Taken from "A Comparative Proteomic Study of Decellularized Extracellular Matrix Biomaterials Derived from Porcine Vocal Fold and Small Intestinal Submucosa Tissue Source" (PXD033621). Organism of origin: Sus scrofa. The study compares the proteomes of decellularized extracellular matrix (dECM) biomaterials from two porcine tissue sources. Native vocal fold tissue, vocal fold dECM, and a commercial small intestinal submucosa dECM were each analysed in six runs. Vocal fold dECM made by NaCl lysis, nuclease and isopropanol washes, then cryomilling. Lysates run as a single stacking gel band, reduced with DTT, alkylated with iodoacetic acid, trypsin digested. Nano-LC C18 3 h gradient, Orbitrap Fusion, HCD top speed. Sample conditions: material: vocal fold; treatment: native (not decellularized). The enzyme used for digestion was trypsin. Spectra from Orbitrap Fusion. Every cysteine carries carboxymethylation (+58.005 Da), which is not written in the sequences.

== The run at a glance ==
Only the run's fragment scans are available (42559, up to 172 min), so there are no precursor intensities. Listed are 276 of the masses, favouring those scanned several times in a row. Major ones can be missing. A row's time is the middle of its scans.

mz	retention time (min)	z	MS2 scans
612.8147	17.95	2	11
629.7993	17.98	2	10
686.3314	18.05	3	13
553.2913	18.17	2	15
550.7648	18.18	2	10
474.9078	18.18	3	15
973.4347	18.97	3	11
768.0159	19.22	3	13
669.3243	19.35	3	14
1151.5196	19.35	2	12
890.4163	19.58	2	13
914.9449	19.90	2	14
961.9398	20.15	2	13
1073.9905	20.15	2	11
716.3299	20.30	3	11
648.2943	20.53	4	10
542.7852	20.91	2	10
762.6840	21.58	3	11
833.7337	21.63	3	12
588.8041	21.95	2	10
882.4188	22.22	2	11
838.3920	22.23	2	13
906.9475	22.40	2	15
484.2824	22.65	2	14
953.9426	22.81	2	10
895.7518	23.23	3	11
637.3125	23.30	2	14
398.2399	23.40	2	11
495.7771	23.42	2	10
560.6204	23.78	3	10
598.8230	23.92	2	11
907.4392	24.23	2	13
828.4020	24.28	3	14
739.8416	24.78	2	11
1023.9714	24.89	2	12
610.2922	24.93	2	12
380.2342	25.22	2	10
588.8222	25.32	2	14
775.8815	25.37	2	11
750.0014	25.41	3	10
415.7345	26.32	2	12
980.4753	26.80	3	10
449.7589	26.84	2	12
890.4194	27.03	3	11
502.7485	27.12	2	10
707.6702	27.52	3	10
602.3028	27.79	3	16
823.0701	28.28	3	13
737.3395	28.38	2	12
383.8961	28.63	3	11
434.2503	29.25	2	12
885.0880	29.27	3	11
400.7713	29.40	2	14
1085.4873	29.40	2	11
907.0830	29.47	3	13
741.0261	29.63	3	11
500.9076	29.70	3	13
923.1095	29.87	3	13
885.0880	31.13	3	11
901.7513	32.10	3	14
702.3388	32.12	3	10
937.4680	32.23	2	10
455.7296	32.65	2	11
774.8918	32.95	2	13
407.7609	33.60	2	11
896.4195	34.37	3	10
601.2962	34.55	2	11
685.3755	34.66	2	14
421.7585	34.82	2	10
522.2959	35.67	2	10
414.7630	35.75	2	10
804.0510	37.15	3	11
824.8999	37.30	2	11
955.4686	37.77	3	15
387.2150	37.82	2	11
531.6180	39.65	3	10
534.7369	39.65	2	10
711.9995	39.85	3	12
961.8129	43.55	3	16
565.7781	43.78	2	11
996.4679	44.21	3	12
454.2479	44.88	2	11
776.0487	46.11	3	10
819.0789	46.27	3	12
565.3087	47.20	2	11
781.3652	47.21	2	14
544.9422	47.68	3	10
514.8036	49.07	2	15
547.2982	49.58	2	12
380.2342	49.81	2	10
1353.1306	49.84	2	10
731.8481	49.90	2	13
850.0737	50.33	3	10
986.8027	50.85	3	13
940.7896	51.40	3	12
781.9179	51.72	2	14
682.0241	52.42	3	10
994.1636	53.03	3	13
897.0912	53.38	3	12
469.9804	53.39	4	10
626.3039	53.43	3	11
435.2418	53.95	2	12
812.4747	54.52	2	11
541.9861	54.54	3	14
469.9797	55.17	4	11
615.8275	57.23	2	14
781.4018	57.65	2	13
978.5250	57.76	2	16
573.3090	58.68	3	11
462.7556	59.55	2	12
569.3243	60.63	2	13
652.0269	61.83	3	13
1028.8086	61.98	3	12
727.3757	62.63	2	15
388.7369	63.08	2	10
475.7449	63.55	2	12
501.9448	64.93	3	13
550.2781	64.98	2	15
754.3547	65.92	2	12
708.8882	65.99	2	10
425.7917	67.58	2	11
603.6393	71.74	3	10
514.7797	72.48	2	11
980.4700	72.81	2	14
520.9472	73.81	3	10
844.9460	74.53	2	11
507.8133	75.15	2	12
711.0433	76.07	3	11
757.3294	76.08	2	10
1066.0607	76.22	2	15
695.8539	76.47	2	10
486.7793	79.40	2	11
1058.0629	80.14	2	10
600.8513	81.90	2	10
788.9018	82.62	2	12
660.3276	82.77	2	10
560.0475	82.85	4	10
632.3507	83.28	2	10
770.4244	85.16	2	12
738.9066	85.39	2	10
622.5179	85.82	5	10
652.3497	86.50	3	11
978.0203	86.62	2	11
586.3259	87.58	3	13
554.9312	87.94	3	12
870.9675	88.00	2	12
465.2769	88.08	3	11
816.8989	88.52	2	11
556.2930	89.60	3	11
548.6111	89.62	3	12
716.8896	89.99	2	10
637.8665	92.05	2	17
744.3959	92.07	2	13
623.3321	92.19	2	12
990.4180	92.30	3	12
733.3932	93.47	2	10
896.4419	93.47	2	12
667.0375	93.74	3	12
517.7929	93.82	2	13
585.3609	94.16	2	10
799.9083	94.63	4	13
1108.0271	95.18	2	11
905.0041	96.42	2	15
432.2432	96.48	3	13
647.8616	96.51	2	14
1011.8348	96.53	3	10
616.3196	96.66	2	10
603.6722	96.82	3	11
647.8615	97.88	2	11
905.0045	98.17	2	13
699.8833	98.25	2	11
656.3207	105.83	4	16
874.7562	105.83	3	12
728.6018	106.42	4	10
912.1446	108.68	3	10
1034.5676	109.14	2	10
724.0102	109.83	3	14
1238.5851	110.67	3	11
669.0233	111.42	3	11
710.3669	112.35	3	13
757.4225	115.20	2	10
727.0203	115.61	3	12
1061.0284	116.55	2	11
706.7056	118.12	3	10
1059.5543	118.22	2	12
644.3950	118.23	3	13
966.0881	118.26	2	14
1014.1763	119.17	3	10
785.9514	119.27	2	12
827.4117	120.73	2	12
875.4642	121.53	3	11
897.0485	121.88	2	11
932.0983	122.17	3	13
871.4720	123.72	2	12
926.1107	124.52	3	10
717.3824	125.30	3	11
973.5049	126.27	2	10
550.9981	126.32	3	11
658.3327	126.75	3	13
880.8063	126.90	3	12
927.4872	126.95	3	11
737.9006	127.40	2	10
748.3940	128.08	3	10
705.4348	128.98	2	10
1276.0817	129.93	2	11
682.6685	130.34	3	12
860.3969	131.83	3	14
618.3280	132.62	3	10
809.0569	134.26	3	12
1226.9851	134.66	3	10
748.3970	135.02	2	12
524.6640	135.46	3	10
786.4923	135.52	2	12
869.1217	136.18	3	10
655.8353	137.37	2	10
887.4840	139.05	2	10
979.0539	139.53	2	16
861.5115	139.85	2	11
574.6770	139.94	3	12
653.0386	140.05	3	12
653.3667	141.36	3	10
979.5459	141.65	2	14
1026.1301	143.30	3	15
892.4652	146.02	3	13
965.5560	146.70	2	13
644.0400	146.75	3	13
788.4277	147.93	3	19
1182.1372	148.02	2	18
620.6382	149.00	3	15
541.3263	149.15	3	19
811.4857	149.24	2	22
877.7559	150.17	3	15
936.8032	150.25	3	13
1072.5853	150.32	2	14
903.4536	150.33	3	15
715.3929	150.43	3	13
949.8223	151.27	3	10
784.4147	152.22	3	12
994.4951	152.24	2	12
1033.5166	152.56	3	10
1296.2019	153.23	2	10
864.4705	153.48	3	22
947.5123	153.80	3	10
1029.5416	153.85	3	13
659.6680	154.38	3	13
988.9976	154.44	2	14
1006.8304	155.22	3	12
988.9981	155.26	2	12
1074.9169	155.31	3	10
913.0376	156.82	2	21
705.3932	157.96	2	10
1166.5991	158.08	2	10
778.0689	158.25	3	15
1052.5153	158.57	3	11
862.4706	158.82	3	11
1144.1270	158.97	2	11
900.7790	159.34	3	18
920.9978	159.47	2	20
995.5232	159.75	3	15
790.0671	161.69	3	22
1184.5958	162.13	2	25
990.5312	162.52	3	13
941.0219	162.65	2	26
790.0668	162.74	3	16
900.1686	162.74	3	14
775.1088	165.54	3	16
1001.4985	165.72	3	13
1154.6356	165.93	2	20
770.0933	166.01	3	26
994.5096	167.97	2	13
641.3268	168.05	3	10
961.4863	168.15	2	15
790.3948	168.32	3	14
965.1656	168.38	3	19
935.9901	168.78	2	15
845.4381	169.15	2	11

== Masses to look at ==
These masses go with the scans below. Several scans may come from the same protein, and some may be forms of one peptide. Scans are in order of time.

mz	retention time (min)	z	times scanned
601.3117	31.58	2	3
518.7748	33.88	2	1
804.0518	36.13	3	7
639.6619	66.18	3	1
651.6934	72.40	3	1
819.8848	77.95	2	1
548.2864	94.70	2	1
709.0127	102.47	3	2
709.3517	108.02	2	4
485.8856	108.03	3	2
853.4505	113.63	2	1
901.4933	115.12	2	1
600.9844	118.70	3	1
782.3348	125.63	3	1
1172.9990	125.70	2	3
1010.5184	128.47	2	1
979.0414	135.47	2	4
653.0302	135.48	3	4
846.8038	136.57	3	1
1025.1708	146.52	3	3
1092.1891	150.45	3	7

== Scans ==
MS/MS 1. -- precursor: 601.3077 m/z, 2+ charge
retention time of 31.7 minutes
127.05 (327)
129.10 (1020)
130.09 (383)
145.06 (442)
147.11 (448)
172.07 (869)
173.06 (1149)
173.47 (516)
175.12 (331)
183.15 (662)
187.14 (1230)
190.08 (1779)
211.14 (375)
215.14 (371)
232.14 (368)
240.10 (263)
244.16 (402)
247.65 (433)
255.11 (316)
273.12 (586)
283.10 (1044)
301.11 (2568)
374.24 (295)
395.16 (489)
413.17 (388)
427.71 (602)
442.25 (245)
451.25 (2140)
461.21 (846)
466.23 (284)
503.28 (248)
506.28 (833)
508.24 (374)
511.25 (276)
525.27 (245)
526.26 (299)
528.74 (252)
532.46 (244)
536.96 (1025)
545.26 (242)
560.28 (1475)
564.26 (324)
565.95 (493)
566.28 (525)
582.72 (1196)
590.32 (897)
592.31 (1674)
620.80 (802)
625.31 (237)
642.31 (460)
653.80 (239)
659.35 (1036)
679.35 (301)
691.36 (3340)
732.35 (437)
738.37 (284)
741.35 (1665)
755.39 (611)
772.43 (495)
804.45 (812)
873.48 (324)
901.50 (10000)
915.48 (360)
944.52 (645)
Assignments: 147.11 (y1 +K), 374.24 (y3 +NI), 503.28 (y4 +E), 590.32 (y5 +S), 691.36 (y6 +T), 804.45 (y7 +I), 901.50 (y8 +P), 451.25 (y8++), 173.06 (b2 +N(+0.98)G), 301.11 (b3 +Q), 511.25 (b5 +PI), 129.10 (y1-H2O), 130.09 (y1-NH3), 442.25 (y8-H2O++), 506.28 (y9-H2O++), 283.10 (b3-H2O), 145.06 (a2), 273.12 (a3), 592.31 (precursor-H2O++), 183.15 (internal PI-CO), 187.14 (internal IT-CO), 211.14 (internal PI), 215.14 (internal IT), 642.31 (internal PITSEN)
Peptide call: N(+0.98)GQPITSENIK 98%

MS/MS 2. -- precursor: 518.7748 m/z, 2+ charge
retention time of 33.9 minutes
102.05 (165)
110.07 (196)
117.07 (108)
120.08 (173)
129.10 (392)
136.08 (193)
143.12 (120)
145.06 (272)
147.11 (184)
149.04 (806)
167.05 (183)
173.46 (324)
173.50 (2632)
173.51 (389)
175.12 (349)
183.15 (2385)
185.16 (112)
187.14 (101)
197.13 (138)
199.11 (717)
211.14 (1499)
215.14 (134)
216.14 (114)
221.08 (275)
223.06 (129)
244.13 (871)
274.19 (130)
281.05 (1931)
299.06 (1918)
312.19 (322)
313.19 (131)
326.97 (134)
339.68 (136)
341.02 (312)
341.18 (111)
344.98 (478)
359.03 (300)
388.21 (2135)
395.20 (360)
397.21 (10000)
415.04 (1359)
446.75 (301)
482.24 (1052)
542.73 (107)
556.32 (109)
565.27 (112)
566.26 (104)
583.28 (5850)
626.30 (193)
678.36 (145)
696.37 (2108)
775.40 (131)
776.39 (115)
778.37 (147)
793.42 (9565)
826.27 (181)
Assignments: 175.12 (y1 +R), 395.20 (y3 +GY), 482.24 (y4 +S), 583.28 (y5 +T), 696.37 (y6 +L), 793.42 (y7 +P), 397.21 (y7++), 446.75 (y8++ +V), 145.06 (b2 +SG), 244.13 (b3 +V), 341.18 (b4 +P), 565.27 (y5-H2O), 566.26 (y5-NH3), 678.36 (y6-H2O), 339.68 (y6-H2O++), 775.40 (y7-H2O), 776.39 (y7-NH3), 388.21 (y7-H2O++), 117.07 (a2), 216.14 (a3), 183.15 (internal PL-CO), 187.14 (internal LT-CO), 197.13 (internal VP), 211.14 (internal PL), 215.14 (internal LT), 312.19 (internal PLT), 136.08 (imm Y)
Peptide call: SGVPLTSGYR 99%

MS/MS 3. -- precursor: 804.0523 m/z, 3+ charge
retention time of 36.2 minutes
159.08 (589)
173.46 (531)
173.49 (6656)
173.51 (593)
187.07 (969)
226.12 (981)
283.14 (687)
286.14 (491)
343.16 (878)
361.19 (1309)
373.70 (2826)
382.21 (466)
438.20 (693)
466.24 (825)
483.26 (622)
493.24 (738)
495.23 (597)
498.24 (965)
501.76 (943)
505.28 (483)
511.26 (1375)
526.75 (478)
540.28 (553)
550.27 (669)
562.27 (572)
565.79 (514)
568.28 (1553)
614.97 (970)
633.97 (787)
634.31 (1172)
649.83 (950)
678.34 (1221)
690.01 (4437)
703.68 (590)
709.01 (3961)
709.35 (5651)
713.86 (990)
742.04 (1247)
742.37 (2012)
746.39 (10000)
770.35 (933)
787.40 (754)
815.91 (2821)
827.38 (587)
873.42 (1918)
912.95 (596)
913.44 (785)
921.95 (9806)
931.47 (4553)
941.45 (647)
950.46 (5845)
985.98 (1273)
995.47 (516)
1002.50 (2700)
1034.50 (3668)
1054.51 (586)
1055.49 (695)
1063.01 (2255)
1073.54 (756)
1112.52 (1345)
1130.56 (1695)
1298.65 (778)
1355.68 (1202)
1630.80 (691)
Assignments: -
Peptide call: no reliable match

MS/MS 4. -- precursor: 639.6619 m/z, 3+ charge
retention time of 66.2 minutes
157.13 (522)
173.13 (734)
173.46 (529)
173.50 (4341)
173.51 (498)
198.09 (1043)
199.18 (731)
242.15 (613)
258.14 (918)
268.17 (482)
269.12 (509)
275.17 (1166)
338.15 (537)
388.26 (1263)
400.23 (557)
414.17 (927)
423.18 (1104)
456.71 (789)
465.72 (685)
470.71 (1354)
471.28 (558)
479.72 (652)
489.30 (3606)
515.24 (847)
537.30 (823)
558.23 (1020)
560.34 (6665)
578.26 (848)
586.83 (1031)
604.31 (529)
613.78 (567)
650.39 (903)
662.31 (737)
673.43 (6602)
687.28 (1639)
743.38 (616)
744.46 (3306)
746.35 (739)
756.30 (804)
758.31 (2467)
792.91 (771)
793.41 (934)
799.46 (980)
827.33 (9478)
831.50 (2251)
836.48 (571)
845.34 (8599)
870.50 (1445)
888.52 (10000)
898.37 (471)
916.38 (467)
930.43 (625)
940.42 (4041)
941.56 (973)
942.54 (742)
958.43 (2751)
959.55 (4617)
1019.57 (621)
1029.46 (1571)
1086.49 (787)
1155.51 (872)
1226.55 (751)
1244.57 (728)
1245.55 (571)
Assignments: 275.17 (y2 +QK), 388.26 (y3 +L), 489.30 (y4 +T), 560.34 (y5 +A), 673.43 (y6 +I), 744.46 (y7 +A), 831.50 (y8 +S), 888.52 (y9 +G), 959.55 (y10 +A), 338.15 (b3 +AEH), 198.09 (b4++ +G), 558.23 (b5 +Y), 687.28 (b6 +E), 758.31 (b7 +A), 845.34 (b8 +S), 423.18 (b8++), 958.43 (b9 +I), 479.72 (b9++), 1029.46 (b10 +A), 515.24 (b10++), 1086.49 (b11 +G), 258.14 (y2-NH3), 870.50 (y9-H2O), 471.28 (y10-H2O++), 827.33 (b8-H2O), 414.17 (b8-H2O++), 940.42 (b9-H2O), 470.71 (b9-H2O++), 1155.51 (b12-H2O), 578.26 (b12-H2O++), 1226.55 (b13-H2O), 613.78 (b13-H2O++), 930.43 (a9), 242.15 (internal LQ)
Peptide call: AEHGYEASIAGSAIATLQK 99%

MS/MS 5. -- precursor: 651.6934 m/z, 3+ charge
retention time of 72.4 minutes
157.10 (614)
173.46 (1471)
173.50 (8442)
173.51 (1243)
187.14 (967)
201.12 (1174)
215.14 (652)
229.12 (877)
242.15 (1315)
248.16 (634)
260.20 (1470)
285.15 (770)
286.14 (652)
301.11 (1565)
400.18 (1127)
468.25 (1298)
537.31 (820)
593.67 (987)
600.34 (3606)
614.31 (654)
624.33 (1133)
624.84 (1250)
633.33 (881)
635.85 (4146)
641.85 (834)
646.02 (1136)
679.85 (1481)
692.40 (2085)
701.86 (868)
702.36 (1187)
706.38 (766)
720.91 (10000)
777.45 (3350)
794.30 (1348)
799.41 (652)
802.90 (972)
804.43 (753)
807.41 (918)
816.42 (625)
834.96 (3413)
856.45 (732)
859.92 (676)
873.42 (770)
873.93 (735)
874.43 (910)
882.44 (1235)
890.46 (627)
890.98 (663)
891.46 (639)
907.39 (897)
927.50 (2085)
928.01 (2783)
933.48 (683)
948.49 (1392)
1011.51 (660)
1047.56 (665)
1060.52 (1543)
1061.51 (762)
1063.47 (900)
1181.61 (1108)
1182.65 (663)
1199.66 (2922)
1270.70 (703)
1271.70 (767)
Assignments: 260.20 (y2 +LK), 1199.66 (y10), 600.34 (y10++), 1270.70 (y11 +A), 635.85 (y11++), 692.40 (y12++ +I), 720.91 (y13++ +G), 777.45 (y14++ +L), 834.96 (y15++ +D), 927.50 (y17++ +GQ), 157.10 (b2 +VG), 285.15 (b3 +Q), 400.18 (b4 +D), 1182.65 (y10-NH3), 646.02 (precursor-NH3+++), 201.12 (internal TV), 229.12 (internal DL), 242.15 (internal GIA), 286.14 (internal DLG), 301.11 (internal GQD), 928.01 (y17++ 13C), 1271.70 (y11 13C)
Peptide call: VGQDLGIAPTVIRDEELK 99%

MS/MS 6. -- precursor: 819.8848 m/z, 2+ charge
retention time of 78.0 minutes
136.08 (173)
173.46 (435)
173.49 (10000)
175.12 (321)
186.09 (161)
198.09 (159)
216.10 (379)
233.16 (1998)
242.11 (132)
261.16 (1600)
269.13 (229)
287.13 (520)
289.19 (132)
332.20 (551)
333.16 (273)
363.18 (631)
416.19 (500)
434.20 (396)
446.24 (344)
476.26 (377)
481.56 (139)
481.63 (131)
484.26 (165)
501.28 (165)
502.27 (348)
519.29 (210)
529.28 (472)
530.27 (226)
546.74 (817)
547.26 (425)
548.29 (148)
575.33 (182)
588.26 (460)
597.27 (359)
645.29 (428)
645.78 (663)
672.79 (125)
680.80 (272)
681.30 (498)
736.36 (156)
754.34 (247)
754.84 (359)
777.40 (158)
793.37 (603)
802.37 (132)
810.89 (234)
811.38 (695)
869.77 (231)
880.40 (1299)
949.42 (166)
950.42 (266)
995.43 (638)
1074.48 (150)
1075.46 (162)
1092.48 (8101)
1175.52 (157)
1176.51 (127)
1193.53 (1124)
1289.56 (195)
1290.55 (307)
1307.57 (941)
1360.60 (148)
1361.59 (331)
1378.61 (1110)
Assignments: 175.12 (y1 +R), 363.18 (y3 +GM), 476.26 (y4 +L), 575.33 (y5 +V), 736.36 (y6 +C), 793.37 (y7 +G), 880.40 (y8 +S), 995.43 (y9 +D), 1092.48 (y10 +P), 546.74 (y10++), 1193.53 (y11 +T), 597.27 (y11++), 1307.57 (y12 +N), 1378.61 (y13 +A), 261.16 (b2 +IF), 332.20 (b3 +A), 446.24 (b4 +N), 1074.48 (y10-H2O), 1075.46 (y10-NH3), 1175.52 (y11-H2O), 1176.51 (y11-NH3), 588.26 (y11-H2O++), 1289.56 (y12-H2O), 1290.55 (y12-NH3), 645.29 (y12-H2O++), 645.78 (y12-NH3++), 1360.60 (y13-H2O), 1361.59 (y13-NH3), 680.80 (y13-H2O++), 681.30 (y13-NH3++), 754.34 (y14-H2O++), 754.84 (y14-NH3++), 529.28 (b5-H2O), 233.16 (a2), 186.09 (internal AN), 198.09 (internal NT-H2O), 216.10 (internal NT), 269.13 (internal ANT-H2O), 287.13 (internal ANT), 333.16 (internal FAN), 434.20 (internal FANT)
Peptide call: IFANTPDSGCVLGMR 99%

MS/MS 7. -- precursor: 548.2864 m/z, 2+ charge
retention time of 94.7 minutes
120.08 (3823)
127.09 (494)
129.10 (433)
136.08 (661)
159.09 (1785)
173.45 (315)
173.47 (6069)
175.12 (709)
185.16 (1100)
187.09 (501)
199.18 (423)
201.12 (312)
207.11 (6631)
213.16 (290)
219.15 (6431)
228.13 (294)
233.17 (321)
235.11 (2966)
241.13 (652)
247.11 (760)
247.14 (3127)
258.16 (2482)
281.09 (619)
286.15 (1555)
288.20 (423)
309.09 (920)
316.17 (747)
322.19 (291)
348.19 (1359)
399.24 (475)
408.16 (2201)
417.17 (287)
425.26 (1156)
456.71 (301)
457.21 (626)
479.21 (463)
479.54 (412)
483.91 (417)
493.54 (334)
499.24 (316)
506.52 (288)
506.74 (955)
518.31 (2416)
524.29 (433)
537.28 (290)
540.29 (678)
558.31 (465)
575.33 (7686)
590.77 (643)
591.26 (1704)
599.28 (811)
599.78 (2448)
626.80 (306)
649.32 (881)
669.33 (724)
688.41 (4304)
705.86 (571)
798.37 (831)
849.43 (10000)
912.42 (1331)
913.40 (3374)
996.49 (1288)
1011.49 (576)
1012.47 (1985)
Assignments: 175.12 (y1 +R), 322.19 (y2 +F), 518.31 (y4 +PV), 575.33 (y5 +G), 688.41 (y6 +I), 849.43 (y7 +C), 996.49 (y8 +F), 247.14 (b2 +VF), 408.16 (b3 +C), 558.31 (y5-NH3), 219.15 (a2), 281.09 (internal FC-CO), 309.09 (internal FC), 120.08 (imm F)
Peptide call: VFCIGPVFR 99%

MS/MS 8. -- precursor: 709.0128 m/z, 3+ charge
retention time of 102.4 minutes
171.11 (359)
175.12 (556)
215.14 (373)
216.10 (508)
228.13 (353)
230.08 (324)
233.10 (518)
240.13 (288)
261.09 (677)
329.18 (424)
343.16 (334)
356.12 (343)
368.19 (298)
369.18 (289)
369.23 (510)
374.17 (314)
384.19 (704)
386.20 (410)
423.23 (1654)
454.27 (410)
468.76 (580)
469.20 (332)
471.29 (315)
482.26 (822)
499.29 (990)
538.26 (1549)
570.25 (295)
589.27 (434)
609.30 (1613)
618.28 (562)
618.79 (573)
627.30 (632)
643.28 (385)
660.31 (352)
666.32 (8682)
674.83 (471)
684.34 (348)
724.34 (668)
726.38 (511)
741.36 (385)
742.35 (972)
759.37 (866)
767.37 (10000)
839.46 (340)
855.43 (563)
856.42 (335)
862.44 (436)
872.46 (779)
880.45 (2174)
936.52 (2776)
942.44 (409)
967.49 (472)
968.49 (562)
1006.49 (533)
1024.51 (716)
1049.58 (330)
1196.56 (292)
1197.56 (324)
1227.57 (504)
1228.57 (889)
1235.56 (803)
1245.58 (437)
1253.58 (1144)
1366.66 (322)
Assignments: 175.12 (y1 +R), 423.23 (y3 +TF), 538.26 (y4 +D), 609.30 (y5 +A), 666.32 (y6 +G), 767.37 (y7 +T), 384.19 (y7++), 880.45 (y8 +L), 967.49 (y9 +S), 1024.51 (y10 +G), 1196.56 (y12 +GD), 1253.58 (y13 +G), 1366.66 (y14 +I), 171.11 (b2 +GI), 386.20 (b4 +TN), 499.29 (b5 +L), 759.37 (b7 +CV), 872.46 (b8 +I), 1245.58 (b13), 862.44 (y8-H2O), 1006.49 (y10-H2O), 1235.56 (y13-H2O), 618.28 (y13-H2O++), 674.83 (y14-H2O++), 368.19 (b4-H2O), 369.18 (b4-NH3), 482.26 (b5-NH3), 643.28 (b6-NH3), 741.36 (b7-H2O), 742.35 (b7-NH3), 855.43 (b8-NH3), 968.49 (b10-H2O), 1227.57 (b13-H2O), 471.29 (a5), 215.14 (internal IT), 216.10 (internal TN), 228.13 (internal NL), 230.08 (internal GGD), 233.10 (internal CV-CO), 261.09 (internal CV), 329.18 (internal ITN), 343.16 (internal IGGD), 374.17 (internal LCV), 618.79 (y13-H2O++ 13C), 1197.56 (y12 13C)
Peptide call: GITNLCVIGGDGSLTGADTFR 99%

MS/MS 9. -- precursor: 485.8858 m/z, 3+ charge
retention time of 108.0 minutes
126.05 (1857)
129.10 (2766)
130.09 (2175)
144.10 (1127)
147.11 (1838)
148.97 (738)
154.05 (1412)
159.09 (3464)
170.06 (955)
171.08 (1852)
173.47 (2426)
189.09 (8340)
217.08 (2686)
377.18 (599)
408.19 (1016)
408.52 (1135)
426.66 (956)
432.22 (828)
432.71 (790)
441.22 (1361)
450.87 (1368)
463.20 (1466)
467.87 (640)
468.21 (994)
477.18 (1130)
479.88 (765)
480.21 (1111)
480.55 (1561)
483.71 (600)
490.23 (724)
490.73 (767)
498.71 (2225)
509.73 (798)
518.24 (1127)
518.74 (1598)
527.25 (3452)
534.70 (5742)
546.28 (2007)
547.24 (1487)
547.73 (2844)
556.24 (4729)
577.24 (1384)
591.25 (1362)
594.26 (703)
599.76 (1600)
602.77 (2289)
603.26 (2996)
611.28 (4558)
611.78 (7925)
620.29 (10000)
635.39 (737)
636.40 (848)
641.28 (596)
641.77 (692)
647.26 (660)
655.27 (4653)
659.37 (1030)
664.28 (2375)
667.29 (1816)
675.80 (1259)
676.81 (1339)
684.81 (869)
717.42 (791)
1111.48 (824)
Assignments: -
Peptide call: unidentified

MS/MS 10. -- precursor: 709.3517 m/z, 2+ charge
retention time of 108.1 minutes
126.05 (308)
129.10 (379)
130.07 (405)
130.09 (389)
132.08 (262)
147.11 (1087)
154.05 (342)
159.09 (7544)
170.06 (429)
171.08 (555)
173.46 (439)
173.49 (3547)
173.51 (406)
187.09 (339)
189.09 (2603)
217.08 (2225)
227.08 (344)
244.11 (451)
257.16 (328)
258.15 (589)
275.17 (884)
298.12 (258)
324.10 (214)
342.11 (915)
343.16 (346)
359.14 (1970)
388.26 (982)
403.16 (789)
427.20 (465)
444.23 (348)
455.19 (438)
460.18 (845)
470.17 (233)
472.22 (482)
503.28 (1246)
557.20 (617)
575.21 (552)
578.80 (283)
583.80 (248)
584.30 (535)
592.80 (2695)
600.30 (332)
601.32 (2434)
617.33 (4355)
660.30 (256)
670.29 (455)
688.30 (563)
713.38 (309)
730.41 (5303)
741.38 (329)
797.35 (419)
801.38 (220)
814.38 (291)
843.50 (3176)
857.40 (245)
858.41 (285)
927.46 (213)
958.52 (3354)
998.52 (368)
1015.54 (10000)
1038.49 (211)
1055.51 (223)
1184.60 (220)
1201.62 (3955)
Assignments: 147.11 (y1 +K), 275.17 (y2 +Q), 388.26 (y3 +L), 503.28 (y4 +D), 617.33 (y5 +N), 730.41 (y6 +L), 843.50 (y7 +L), 958.52 (y8 +D), 1015.54 (y9 +G), 1201.62 (y10 +W), 601.32 (y10++), 217.08 (b2 +SE), 403.16 (b3 +W), 460.18 (b4 +G), 575.21 (b5 +D), 688.30 (b6 +L), 801.38 (b7 +L), 129.10 (y1-H2O), 130.09 (y1-NH3), 257.16 (y2-H2O), 258.15 (y2-NH3), 600.30 (y5-NH3), 713.38 (y6-NH3), 998.52 (y9-NH3), 1184.60 (y10-NH3), 592.80 (y10-NH3++), 557.20 (b5-H2O), 670.29 (b6-H2O), 189.09 (a2), 660.30 (a6), 244.11 (internal WG), 343.16 (internal LND), 359.14 (internal WGD), 472.22 (internal WGDL), 159.09 (imm W)
Peptide call: SEWGDLLNDLQK 99%

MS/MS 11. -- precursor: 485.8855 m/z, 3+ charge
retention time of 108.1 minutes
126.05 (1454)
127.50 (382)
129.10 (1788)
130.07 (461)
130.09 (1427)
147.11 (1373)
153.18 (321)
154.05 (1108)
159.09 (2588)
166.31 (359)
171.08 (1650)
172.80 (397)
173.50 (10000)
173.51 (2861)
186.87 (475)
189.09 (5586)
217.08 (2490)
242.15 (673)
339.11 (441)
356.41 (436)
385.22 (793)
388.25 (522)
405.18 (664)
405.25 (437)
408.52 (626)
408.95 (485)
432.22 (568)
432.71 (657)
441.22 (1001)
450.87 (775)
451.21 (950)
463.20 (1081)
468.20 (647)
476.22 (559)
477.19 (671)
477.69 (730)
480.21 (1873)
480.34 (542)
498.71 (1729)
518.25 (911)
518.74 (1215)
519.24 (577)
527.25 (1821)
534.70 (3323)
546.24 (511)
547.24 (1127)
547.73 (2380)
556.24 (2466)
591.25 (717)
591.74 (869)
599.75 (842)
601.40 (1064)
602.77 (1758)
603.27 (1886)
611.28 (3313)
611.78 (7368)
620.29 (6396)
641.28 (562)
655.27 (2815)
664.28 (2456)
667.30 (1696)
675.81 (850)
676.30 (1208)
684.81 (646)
Relative to scan 10, the neutral mass is about 37.95 Da heavier. Recurring here: that scan's b2, y1 and y3. Shifted by that mass, divided by the ion's charge: scan 10's y5 to 655.27, y10++ to 620.29.
Assignments: 147.11 (y1 +K), 388.25 (y3 +LQ), 655.27 (y5 +ND(+37.95)), 441.22 (y7++ +LL), 527.25 (y9++ +GD), 620.29 (y10++ +W), 684.81 (y11++ +E), 217.08 (b2 +SE), 129.10 (y1-H2O), 130.09 (y1-NH3), 432.22 (y7-H2O++), 432.71 (y7-NH3++), 518.25 (y9-H2O++), 518.74 (y9-NH3++), 611.28 (y10-H2O++), 611.78 (y10-NH3++), 675.81 (y11-H2O++), 676.30 (y11-NH3++), 189.09 (a2), 480.21 (precursor-NH3+++), 242.15 (internal LQ), 159.09 (imm W)
Peptide call: SEWGDLLNDLQK, carrying a calcium ion in place of two protons (+37.947 Da) at an undetermined site 90%

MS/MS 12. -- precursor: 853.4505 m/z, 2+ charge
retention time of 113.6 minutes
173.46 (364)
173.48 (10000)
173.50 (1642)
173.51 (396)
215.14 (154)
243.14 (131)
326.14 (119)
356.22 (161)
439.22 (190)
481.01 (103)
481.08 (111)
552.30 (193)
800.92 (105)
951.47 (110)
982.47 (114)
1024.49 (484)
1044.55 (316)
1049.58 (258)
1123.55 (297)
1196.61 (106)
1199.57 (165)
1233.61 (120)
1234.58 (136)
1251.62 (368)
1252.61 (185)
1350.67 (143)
Assignments: 1024.49 (y8), 1123.55 (y9 +V), 1251.62 (y10 +Q), 1350.67 (y11 +V), 243.14 (b2 +EL), 356.22 (b3 +L), 1233.61 (y10-H2O), 1234.58 (y10-NH3), 215.14 (a2)
Peptide call: ELLVQVCQFSNVLR 90%

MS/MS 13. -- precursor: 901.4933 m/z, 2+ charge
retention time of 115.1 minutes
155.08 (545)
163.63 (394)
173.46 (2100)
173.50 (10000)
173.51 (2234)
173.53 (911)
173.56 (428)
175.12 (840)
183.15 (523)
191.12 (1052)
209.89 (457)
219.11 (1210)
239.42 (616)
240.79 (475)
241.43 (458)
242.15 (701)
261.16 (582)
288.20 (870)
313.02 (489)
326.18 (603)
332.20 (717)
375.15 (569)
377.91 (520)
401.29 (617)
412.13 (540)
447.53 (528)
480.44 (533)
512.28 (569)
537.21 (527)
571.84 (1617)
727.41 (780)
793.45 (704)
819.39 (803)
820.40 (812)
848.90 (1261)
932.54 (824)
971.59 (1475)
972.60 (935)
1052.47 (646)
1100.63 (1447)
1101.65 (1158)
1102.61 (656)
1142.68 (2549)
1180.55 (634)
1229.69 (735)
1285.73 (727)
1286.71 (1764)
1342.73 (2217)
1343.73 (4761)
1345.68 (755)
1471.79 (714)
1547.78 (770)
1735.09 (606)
Assignments: 175.12 (y1 +R), 288.20 (y2 +L), 401.29 (y3 +L), 971.59 (y9), 1100.63 (y10 +E), 1342.73 (y13 +GGQ), 219.11 (b2 +AF), 332.20 (b3 +L), 191.12 (a2)
Peptide call: AFLQGGQEASDIALLLR 99%

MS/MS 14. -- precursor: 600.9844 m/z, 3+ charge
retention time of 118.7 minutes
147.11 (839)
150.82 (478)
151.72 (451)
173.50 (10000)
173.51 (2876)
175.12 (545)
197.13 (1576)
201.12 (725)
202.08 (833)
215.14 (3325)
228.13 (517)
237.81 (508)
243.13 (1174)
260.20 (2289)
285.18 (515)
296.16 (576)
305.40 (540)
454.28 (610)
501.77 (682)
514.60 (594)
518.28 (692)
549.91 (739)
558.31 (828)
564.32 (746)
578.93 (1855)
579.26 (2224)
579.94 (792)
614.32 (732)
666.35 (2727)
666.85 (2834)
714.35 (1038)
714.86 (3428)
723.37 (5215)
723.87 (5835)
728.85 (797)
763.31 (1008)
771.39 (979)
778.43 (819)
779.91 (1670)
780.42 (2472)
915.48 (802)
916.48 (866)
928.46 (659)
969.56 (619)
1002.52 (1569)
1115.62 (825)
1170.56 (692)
Assignments: 147.11 (y1 +K), 260.20 (y2 +I), 518.28 (y4 +EE), 778.43 (y6 +FL), 915.48 (y7 +H), 1002.52 (y8 +S), 501.77 (y8++), 1115.62 (y9 +L), 558.31 (y9++), 666.35 (y11++ +SE), 723.37 (y12++ +N), 779.91 (y13++ +I), 243.13 (b2 +EL), 771.39 (b13++), 614.32 (y10-NH3++), 714.35 (y12-H2O++), 714.86 (y12-NH3++), 215.14 (a2), 201.12 (internal LS), 202.08 (internal NS), 228.13 (internal IN), 666.85 (y11++ 13C), 723.87 (y12++ 13C), 780.42 (y13++ 13C), 916.48 (y7 13C)
Peptide call: ELINSELSHFLEEIK 99%

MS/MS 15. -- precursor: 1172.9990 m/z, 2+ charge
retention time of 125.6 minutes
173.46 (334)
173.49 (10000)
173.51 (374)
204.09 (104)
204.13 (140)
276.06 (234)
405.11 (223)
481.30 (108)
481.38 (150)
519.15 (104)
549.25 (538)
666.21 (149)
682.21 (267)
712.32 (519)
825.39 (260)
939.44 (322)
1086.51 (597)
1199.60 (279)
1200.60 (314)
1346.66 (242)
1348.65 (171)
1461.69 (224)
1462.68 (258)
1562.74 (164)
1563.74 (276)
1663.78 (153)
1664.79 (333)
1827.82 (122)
Assignments: 204.13 (y2 +GK), 549.25 (y5 +SEE), 712.32 (y6 +Y), 825.39 (y7 +L), 939.44 (y8 +N), 1086.51 (y9 +F), 1199.60 (y10 +I), 1346.66 (y11 +F), 1461.69 (y12 +D), 1562.74 (y13 +T), 1663.78 (y14 +T), 276.06 (b2 +CN), 405.11 (b3 +E), 519.15 (b4 +N), 682.21 (b5 +Y), 1200.60 (y10 13C), 1462.68 (y12 13C), 1563.74 (y13 13C)
Peptide call: CNENYTTDFIFNLYSEEGK 99%

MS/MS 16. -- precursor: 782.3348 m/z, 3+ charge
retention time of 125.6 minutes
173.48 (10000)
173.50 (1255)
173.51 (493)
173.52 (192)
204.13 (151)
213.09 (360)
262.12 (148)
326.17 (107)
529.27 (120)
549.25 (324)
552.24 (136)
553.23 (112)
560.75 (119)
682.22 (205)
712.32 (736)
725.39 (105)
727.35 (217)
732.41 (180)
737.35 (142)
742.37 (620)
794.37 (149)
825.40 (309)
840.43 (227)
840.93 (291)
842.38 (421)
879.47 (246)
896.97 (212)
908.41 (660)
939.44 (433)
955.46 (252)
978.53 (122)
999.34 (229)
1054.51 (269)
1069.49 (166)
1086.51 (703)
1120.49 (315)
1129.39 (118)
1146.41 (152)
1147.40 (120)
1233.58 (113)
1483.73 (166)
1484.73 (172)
Same neutral mass as scan 15, at another charge and at about the same time. The peaks in common include that scan's b5, y2, y5, y6, y7, y8 and y9.
Assignments: 204.13 (y2 +GK), 549.25 (y5 +SEE), 712.32 (y6 +Y), 825.40 (y7 +L), 939.44 (y8 +N), 1086.51 (y9 +F), 682.22 (b5), 999.34 (b8 +TTD), 1146.41 (b9 +F), 1069.49 (y9-NH3), 1129.39 (b9-NH3)
Peptide call: CNENYTTDFIFNLYSEEGK 99%

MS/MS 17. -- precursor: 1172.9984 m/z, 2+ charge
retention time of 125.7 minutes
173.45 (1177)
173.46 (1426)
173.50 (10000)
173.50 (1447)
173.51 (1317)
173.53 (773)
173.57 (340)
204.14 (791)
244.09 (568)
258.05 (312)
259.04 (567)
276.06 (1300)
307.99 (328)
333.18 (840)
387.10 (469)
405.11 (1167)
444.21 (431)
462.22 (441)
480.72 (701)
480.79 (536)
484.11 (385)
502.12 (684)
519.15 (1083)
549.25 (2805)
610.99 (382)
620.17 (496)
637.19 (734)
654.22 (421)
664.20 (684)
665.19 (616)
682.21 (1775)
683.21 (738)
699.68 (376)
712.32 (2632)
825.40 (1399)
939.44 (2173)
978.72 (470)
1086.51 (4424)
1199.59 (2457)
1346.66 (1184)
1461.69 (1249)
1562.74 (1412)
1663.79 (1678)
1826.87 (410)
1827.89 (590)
The same neutral mass as scan 16, at another charge and at about the same time. Recurring here: that scan's b5, y2, y5, y6, y7, y8 and y9.
Assignments: 204.14 (y2 +GK), 333.18 (y3 +E), 462.22 (y4 +E), 549.25 (y5 +S), 712.32 (y6 +Y), 825.40 (y7 +L), 939.44 (y8 +N), 1086.51 (y9 +F), 1199.59 (y10 +I), 1346.66 (y11 +F), 1461.69 (y12 +D), 1562.74 (y13 +T), 1663.79 (y14 +T), 1826.87 (y15 +Y), 276.06 (b2 +CN), 405.11 (b3 +E), 519.15 (b4 +N), 682.21 (b5 +Y), 444.21 (y4-H2O), 258.05 (b2-H2O), 259.04 (b2-NH3), 387.10 (b3-H2O), 502.12 (b4-NH3), 664.20 (b5-H2O), 665.19 (b5-NH3), 654.22 (a5), 244.09 (internal NE)
Peptide call: CNENYTTDFIFNLYSEEGK 99%

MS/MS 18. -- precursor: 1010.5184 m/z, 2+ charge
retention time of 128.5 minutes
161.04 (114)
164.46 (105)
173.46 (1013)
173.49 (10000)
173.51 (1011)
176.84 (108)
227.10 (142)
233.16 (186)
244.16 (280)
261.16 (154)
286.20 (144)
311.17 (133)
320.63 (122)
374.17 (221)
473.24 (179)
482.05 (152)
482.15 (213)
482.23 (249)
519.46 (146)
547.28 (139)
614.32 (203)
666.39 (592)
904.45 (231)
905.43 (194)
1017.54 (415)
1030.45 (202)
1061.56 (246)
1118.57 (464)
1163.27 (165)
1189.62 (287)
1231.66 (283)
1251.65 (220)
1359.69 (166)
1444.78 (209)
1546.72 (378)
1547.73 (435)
Assignments: 244.16 (y2 +PK), 904.45 (y8), 1017.54 (y9 +L), 1118.57 (y10 +T), 1231.66 (y11 +L), 1359.69 (y12 +Q), 261.16 (b2 +LF), 233.16 (a2)
Peptide call: LFLDGDQLTLADCSLLPK 90%

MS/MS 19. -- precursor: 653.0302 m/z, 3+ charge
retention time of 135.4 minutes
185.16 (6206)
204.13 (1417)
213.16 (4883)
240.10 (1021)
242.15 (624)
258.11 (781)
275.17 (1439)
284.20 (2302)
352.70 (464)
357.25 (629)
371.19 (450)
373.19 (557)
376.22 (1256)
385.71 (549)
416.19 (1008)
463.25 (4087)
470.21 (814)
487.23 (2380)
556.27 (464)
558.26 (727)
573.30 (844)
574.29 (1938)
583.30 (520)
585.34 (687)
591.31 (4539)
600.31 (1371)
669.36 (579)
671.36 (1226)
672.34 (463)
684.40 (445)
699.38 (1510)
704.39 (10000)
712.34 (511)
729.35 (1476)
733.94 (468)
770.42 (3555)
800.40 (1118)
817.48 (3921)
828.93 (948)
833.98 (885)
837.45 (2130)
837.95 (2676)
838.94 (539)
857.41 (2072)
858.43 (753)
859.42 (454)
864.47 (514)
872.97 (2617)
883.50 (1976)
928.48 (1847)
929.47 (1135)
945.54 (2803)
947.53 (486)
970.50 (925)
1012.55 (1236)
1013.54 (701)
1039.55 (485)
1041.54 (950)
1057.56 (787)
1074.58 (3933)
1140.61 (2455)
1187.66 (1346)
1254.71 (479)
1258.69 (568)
Assignments: 204.13 (y2 +GK), 275.17 (y3 +A), 376.22 (y4 +T), 463.25 (y5 +S), 591.31 (y6 +Q), 704.39 (y7 +L), 352.70 (y7++), 817.48 (y8 +I), 945.54 (y9 +Q), 1074.58 (y10 +E), 1187.66 (y11 +L), 1258.69 (y12 +A), 837.45 (y16++), 872.97 (y17++ +A), 213.16 (b2 +VI), 284.20 (b3 +A), 585.34 (b6 +PGF), 699.38 (b7 +N), 770.42 (b8 +A), 883.50 (b9 +L), 1012.55 (b10 +E), 1140.61 (b11 +Q), 573.30 (y6-H2O), 574.29 (y6-NH3), 1057.56 (y10-NH3), 828.93 (y16-NH3++), 185.16 (a2), 240.10 (internal EQ-H2O), 242.15 (internal QI), 258.11 (internal EQ), 371.19 (internal LEQ), 373.19 (internal APGF), 416.19 (internal PGFN), 487.23 (internal PGFNA), 600.31 (internal PGFNAL), 837.95 (y16++ 13C)
Peptide call: VIAPGFNALEQILQSTAGK 99%

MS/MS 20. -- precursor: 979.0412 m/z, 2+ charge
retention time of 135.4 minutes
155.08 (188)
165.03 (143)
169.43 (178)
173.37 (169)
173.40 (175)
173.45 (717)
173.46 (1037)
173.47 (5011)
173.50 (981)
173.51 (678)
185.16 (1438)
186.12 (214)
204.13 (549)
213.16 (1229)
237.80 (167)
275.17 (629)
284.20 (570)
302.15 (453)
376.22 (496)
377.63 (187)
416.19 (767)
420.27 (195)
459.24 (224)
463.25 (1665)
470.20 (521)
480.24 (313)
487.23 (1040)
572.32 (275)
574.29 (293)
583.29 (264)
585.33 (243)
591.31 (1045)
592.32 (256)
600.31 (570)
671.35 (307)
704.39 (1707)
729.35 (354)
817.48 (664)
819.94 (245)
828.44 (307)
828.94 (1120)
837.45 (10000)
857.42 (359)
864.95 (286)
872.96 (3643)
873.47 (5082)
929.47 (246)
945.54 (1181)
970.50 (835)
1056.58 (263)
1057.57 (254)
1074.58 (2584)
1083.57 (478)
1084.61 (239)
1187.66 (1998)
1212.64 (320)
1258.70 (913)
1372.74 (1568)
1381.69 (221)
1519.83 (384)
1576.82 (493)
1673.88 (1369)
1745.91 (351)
The same neutral mass as scan 19, at another charge and at about the same time. Shared peaks include that scan's y7, y8, y9, y10, y11, y12, y16++ and y17++.
Assignments: 204.13 (y2 +GK), 275.17 (y3 +A), 376.22 (y4 +T), 463.25 (y5 +S), 591.31 (y6 +Q), 704.39 (y7 +L), 817.48 (y8 +I), 945.54 (y9 +Q), 1074.58 (y10 +E), 1187.66 (y11 +L), 1258.70 (y12 +A), 1372.74 (y13 +N), 1576.82 (y15 +GF), 1673.88 (y16 +P), 837.45 (y16++), 872.96 (y17++ +A), 213.16 (b2 +VI), 284.20 (b3 +A), 585.33 (b6 +PGF), 186.12 (y2-H2O), 574.29 (y6-NH3), 828.44 (y16-H2O++), 828.94 (y16-NH3++), 185.16 (a2), 155.08 (internal PG), 302.15 (internal PGF), 416.19 (internal PGFN), 487.23 (internal PGFNA), 600.31 (internal PGFNAL), 873.47 (y17++ 13C)
Peptide call: VIAPGFNALEQILQSTAGK 99%

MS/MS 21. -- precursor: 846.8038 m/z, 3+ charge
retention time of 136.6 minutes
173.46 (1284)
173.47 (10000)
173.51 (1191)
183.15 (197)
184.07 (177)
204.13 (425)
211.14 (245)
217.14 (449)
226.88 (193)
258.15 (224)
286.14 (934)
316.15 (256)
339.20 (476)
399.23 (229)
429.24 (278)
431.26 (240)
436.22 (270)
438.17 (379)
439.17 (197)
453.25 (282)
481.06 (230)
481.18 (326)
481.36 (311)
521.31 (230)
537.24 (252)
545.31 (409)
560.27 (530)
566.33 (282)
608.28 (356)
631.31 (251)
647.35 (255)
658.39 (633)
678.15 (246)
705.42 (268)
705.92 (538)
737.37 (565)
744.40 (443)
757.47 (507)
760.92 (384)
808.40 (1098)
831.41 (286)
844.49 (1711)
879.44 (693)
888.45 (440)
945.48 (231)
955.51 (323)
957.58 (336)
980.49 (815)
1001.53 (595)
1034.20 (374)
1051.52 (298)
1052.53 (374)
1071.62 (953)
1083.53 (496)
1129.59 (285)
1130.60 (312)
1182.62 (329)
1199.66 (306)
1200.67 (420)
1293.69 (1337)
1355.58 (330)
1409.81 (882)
Assignments: 204.13 (y2 +GK), 431.26 (y4 +QV), 545.31 (y5 +N), 658.39 (y6 +L), 757.47 (y7 +V), 844.49 (y8 +S), 957.58 (y9 +L), 1071.62 (y10 +N), 1199.66 (y11 +Q), 1409.81 (y13 +PL), 705.42 (y13++), 560.27 (b5), 744.40 (b7 +LA), 888.45 (b9 +SG), 1001.53 (b10 +I), 1129.59 (b11 +Q), 760.92 (y14-NH3++), 217.14 (a2), 258.15 (internal SGI), 316.15 (internal ISD), 339.20 (internal IQP), 429.24 (internal ISDL), 453.25 (internal PLQN), 566.33 (internal PLQNL), 1130.60 (b11 13C), 1200.67 (y11 13C)
Peptide call: MISDLLASGIQPLQNLSVLNQVGK 99%

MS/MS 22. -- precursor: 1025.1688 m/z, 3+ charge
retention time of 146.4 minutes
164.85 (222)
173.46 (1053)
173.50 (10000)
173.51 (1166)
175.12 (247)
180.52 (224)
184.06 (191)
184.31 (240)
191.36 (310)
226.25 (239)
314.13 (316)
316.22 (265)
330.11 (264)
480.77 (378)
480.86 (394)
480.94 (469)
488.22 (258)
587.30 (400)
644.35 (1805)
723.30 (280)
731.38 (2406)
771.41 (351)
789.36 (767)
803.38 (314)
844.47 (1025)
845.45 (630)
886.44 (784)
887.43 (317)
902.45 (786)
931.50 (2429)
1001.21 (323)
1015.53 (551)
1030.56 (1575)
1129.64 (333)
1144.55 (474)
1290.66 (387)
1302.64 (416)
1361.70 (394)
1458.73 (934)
Assignments: 175.12 (y1 +R), 644.35 (y6), 731.38 (y7 +S), 844.47 (y8 +L), 931.50 (y9 +S), 1030.56 (y10 +V), 1129.64 (y11 +V), 1290.66 (y12 +C), 1361.70 (y13 +A), 1458.73 (y14 +P), 886.44 (y17++ +PDT), 488.22 (b5), 789.36 (b8 +VMA), 902.45 (b9 +L), 1015.53 (b10 +L), 1302.64 (b13 +EGT), 314.13 (internal TPD), 330.11 (internal PAC)
Peptide call: MGVEAVMALLEGTPDTPACVVSLSGNQAVR 99%

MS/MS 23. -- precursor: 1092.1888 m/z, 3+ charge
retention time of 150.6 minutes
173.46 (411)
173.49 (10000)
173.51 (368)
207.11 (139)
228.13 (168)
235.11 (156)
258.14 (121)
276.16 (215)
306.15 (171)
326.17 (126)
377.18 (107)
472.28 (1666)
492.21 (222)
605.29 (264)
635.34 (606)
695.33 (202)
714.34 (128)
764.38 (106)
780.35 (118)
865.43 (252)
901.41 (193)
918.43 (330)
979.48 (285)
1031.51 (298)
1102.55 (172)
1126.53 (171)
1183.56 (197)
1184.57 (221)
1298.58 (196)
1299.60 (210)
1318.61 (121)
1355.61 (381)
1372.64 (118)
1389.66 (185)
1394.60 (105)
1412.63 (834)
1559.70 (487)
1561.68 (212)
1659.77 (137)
Assignments: 276.16 (y2 +EK), 472.28 (y4 +PV), 635.34 (y5 +Y), 764.38 (y6 +E), 865.43 (y7 +T), 979.48 (y8 +N), 1126.53 (y9 +F), 1183.56 (y10 +G), 1298.58 (y11 +N(+0.98)), 1355.61 (y12 +G), 1412.63 (y13 +G), 1559.70 (y14 +F), 780.35 (y14++), 235.11 (b2 +AY), 306.15 (b3 +A), 377.18 (b4 +A), 492.21 (b5 +D), 605.29 (b6 +I), 918.43 (b9 +ANQ), 1031.51 (b10 +L), 1102.55 (b11 +A), 1389.66 (b14 +TDA), 258.14 (y2-H2O), 901.41 (b9-NH3), 1372.64 (b14-NH3), 207.11 (a2), 228.13 (internal VQ), 326.17 (internal PVE), 1184.57 (y10 13C)
Peptide call: AYAADIANQLATDAVQVFGGN(+0.98)GFNTEYPVEK 98%

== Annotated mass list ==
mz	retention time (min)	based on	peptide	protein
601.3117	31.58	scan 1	N(+0.98)GQPITSENIK	a variant or close relative of PFKM
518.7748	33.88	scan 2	SGVPLTSGYR	Titin (A0A8D0ULV1)
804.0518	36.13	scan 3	unknown	-
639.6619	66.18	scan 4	AEHGYEASIAGSAIATLQK	Titin (A0A8D0ULV1)
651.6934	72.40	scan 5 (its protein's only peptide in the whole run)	VGQDLGIAPTVIRDEELK	NPEPL1 (rests on one peptide)
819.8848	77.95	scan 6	IFANTPDSGCVLGMR	PFKM
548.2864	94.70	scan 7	VFCIGPVFR	Aspartate--tRNA ligase, cytoplasmic (F1S0D9)
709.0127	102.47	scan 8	GITNLCVIGGDGSLTGADTFR	PFKM
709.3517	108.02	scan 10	SEWGDLLNDLQK	PFKM
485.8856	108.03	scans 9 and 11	SEWGDLLNDLQK with a calcium ion in place of two protons (+37.947 Da) (unlocalised)	PFKM
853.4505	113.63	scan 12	ELLVQVCQFSNVLR	ACSS2
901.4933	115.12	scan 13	AFLQGGQEASDIALLLR	Dynactin subunit 1 (A0A480VTU5)
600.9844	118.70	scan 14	ELINSELSHFLEEIK	S100B
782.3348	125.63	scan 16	CNENYTTDFIFNLYSEEGK	PFKM
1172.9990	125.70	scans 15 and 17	CNENYTTDFIFNLYSEEGK	PFKM
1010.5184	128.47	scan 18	LFLDGDQLTLADCSLLPK	CLIC2
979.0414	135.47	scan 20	VIAPGFNALEQILQSTAGK	GSTZ1
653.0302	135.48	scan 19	VIAPGFNALEQILQSTAGK	GSTZ1
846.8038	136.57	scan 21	MISDLLASGIQPLQNLSVLNQVGK	GSTZ1
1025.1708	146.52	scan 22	MGVEAVMALLEGTPDTPACVVSLSGNQAVR	PFKM
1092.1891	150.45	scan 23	AYAADIANQLATDAVQVFGGN(+0.98)GFNTEYPVEK	ACADM

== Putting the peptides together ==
- Scans 1, 6, 8, 10, 11, 15, 16, 17 and 22: 6 peptides of ATP-dependent 6-phosphofructokinase, muscle type (PFKM, Q2HYU2) or of its close relatives.
- Scans 2 and 4: 2 peptides of Titin (A0A8D0ULV1). These scans cover residues 770-788 and 1062-1071 of its 27023 residues.
- Scans 19, 20 and 21: 2 peptides of maleylacetoacetate isomerase (GSTZ1, A0A8D1MYG3). These scans cover residues 132-155 and 165-183 of its 247 residues.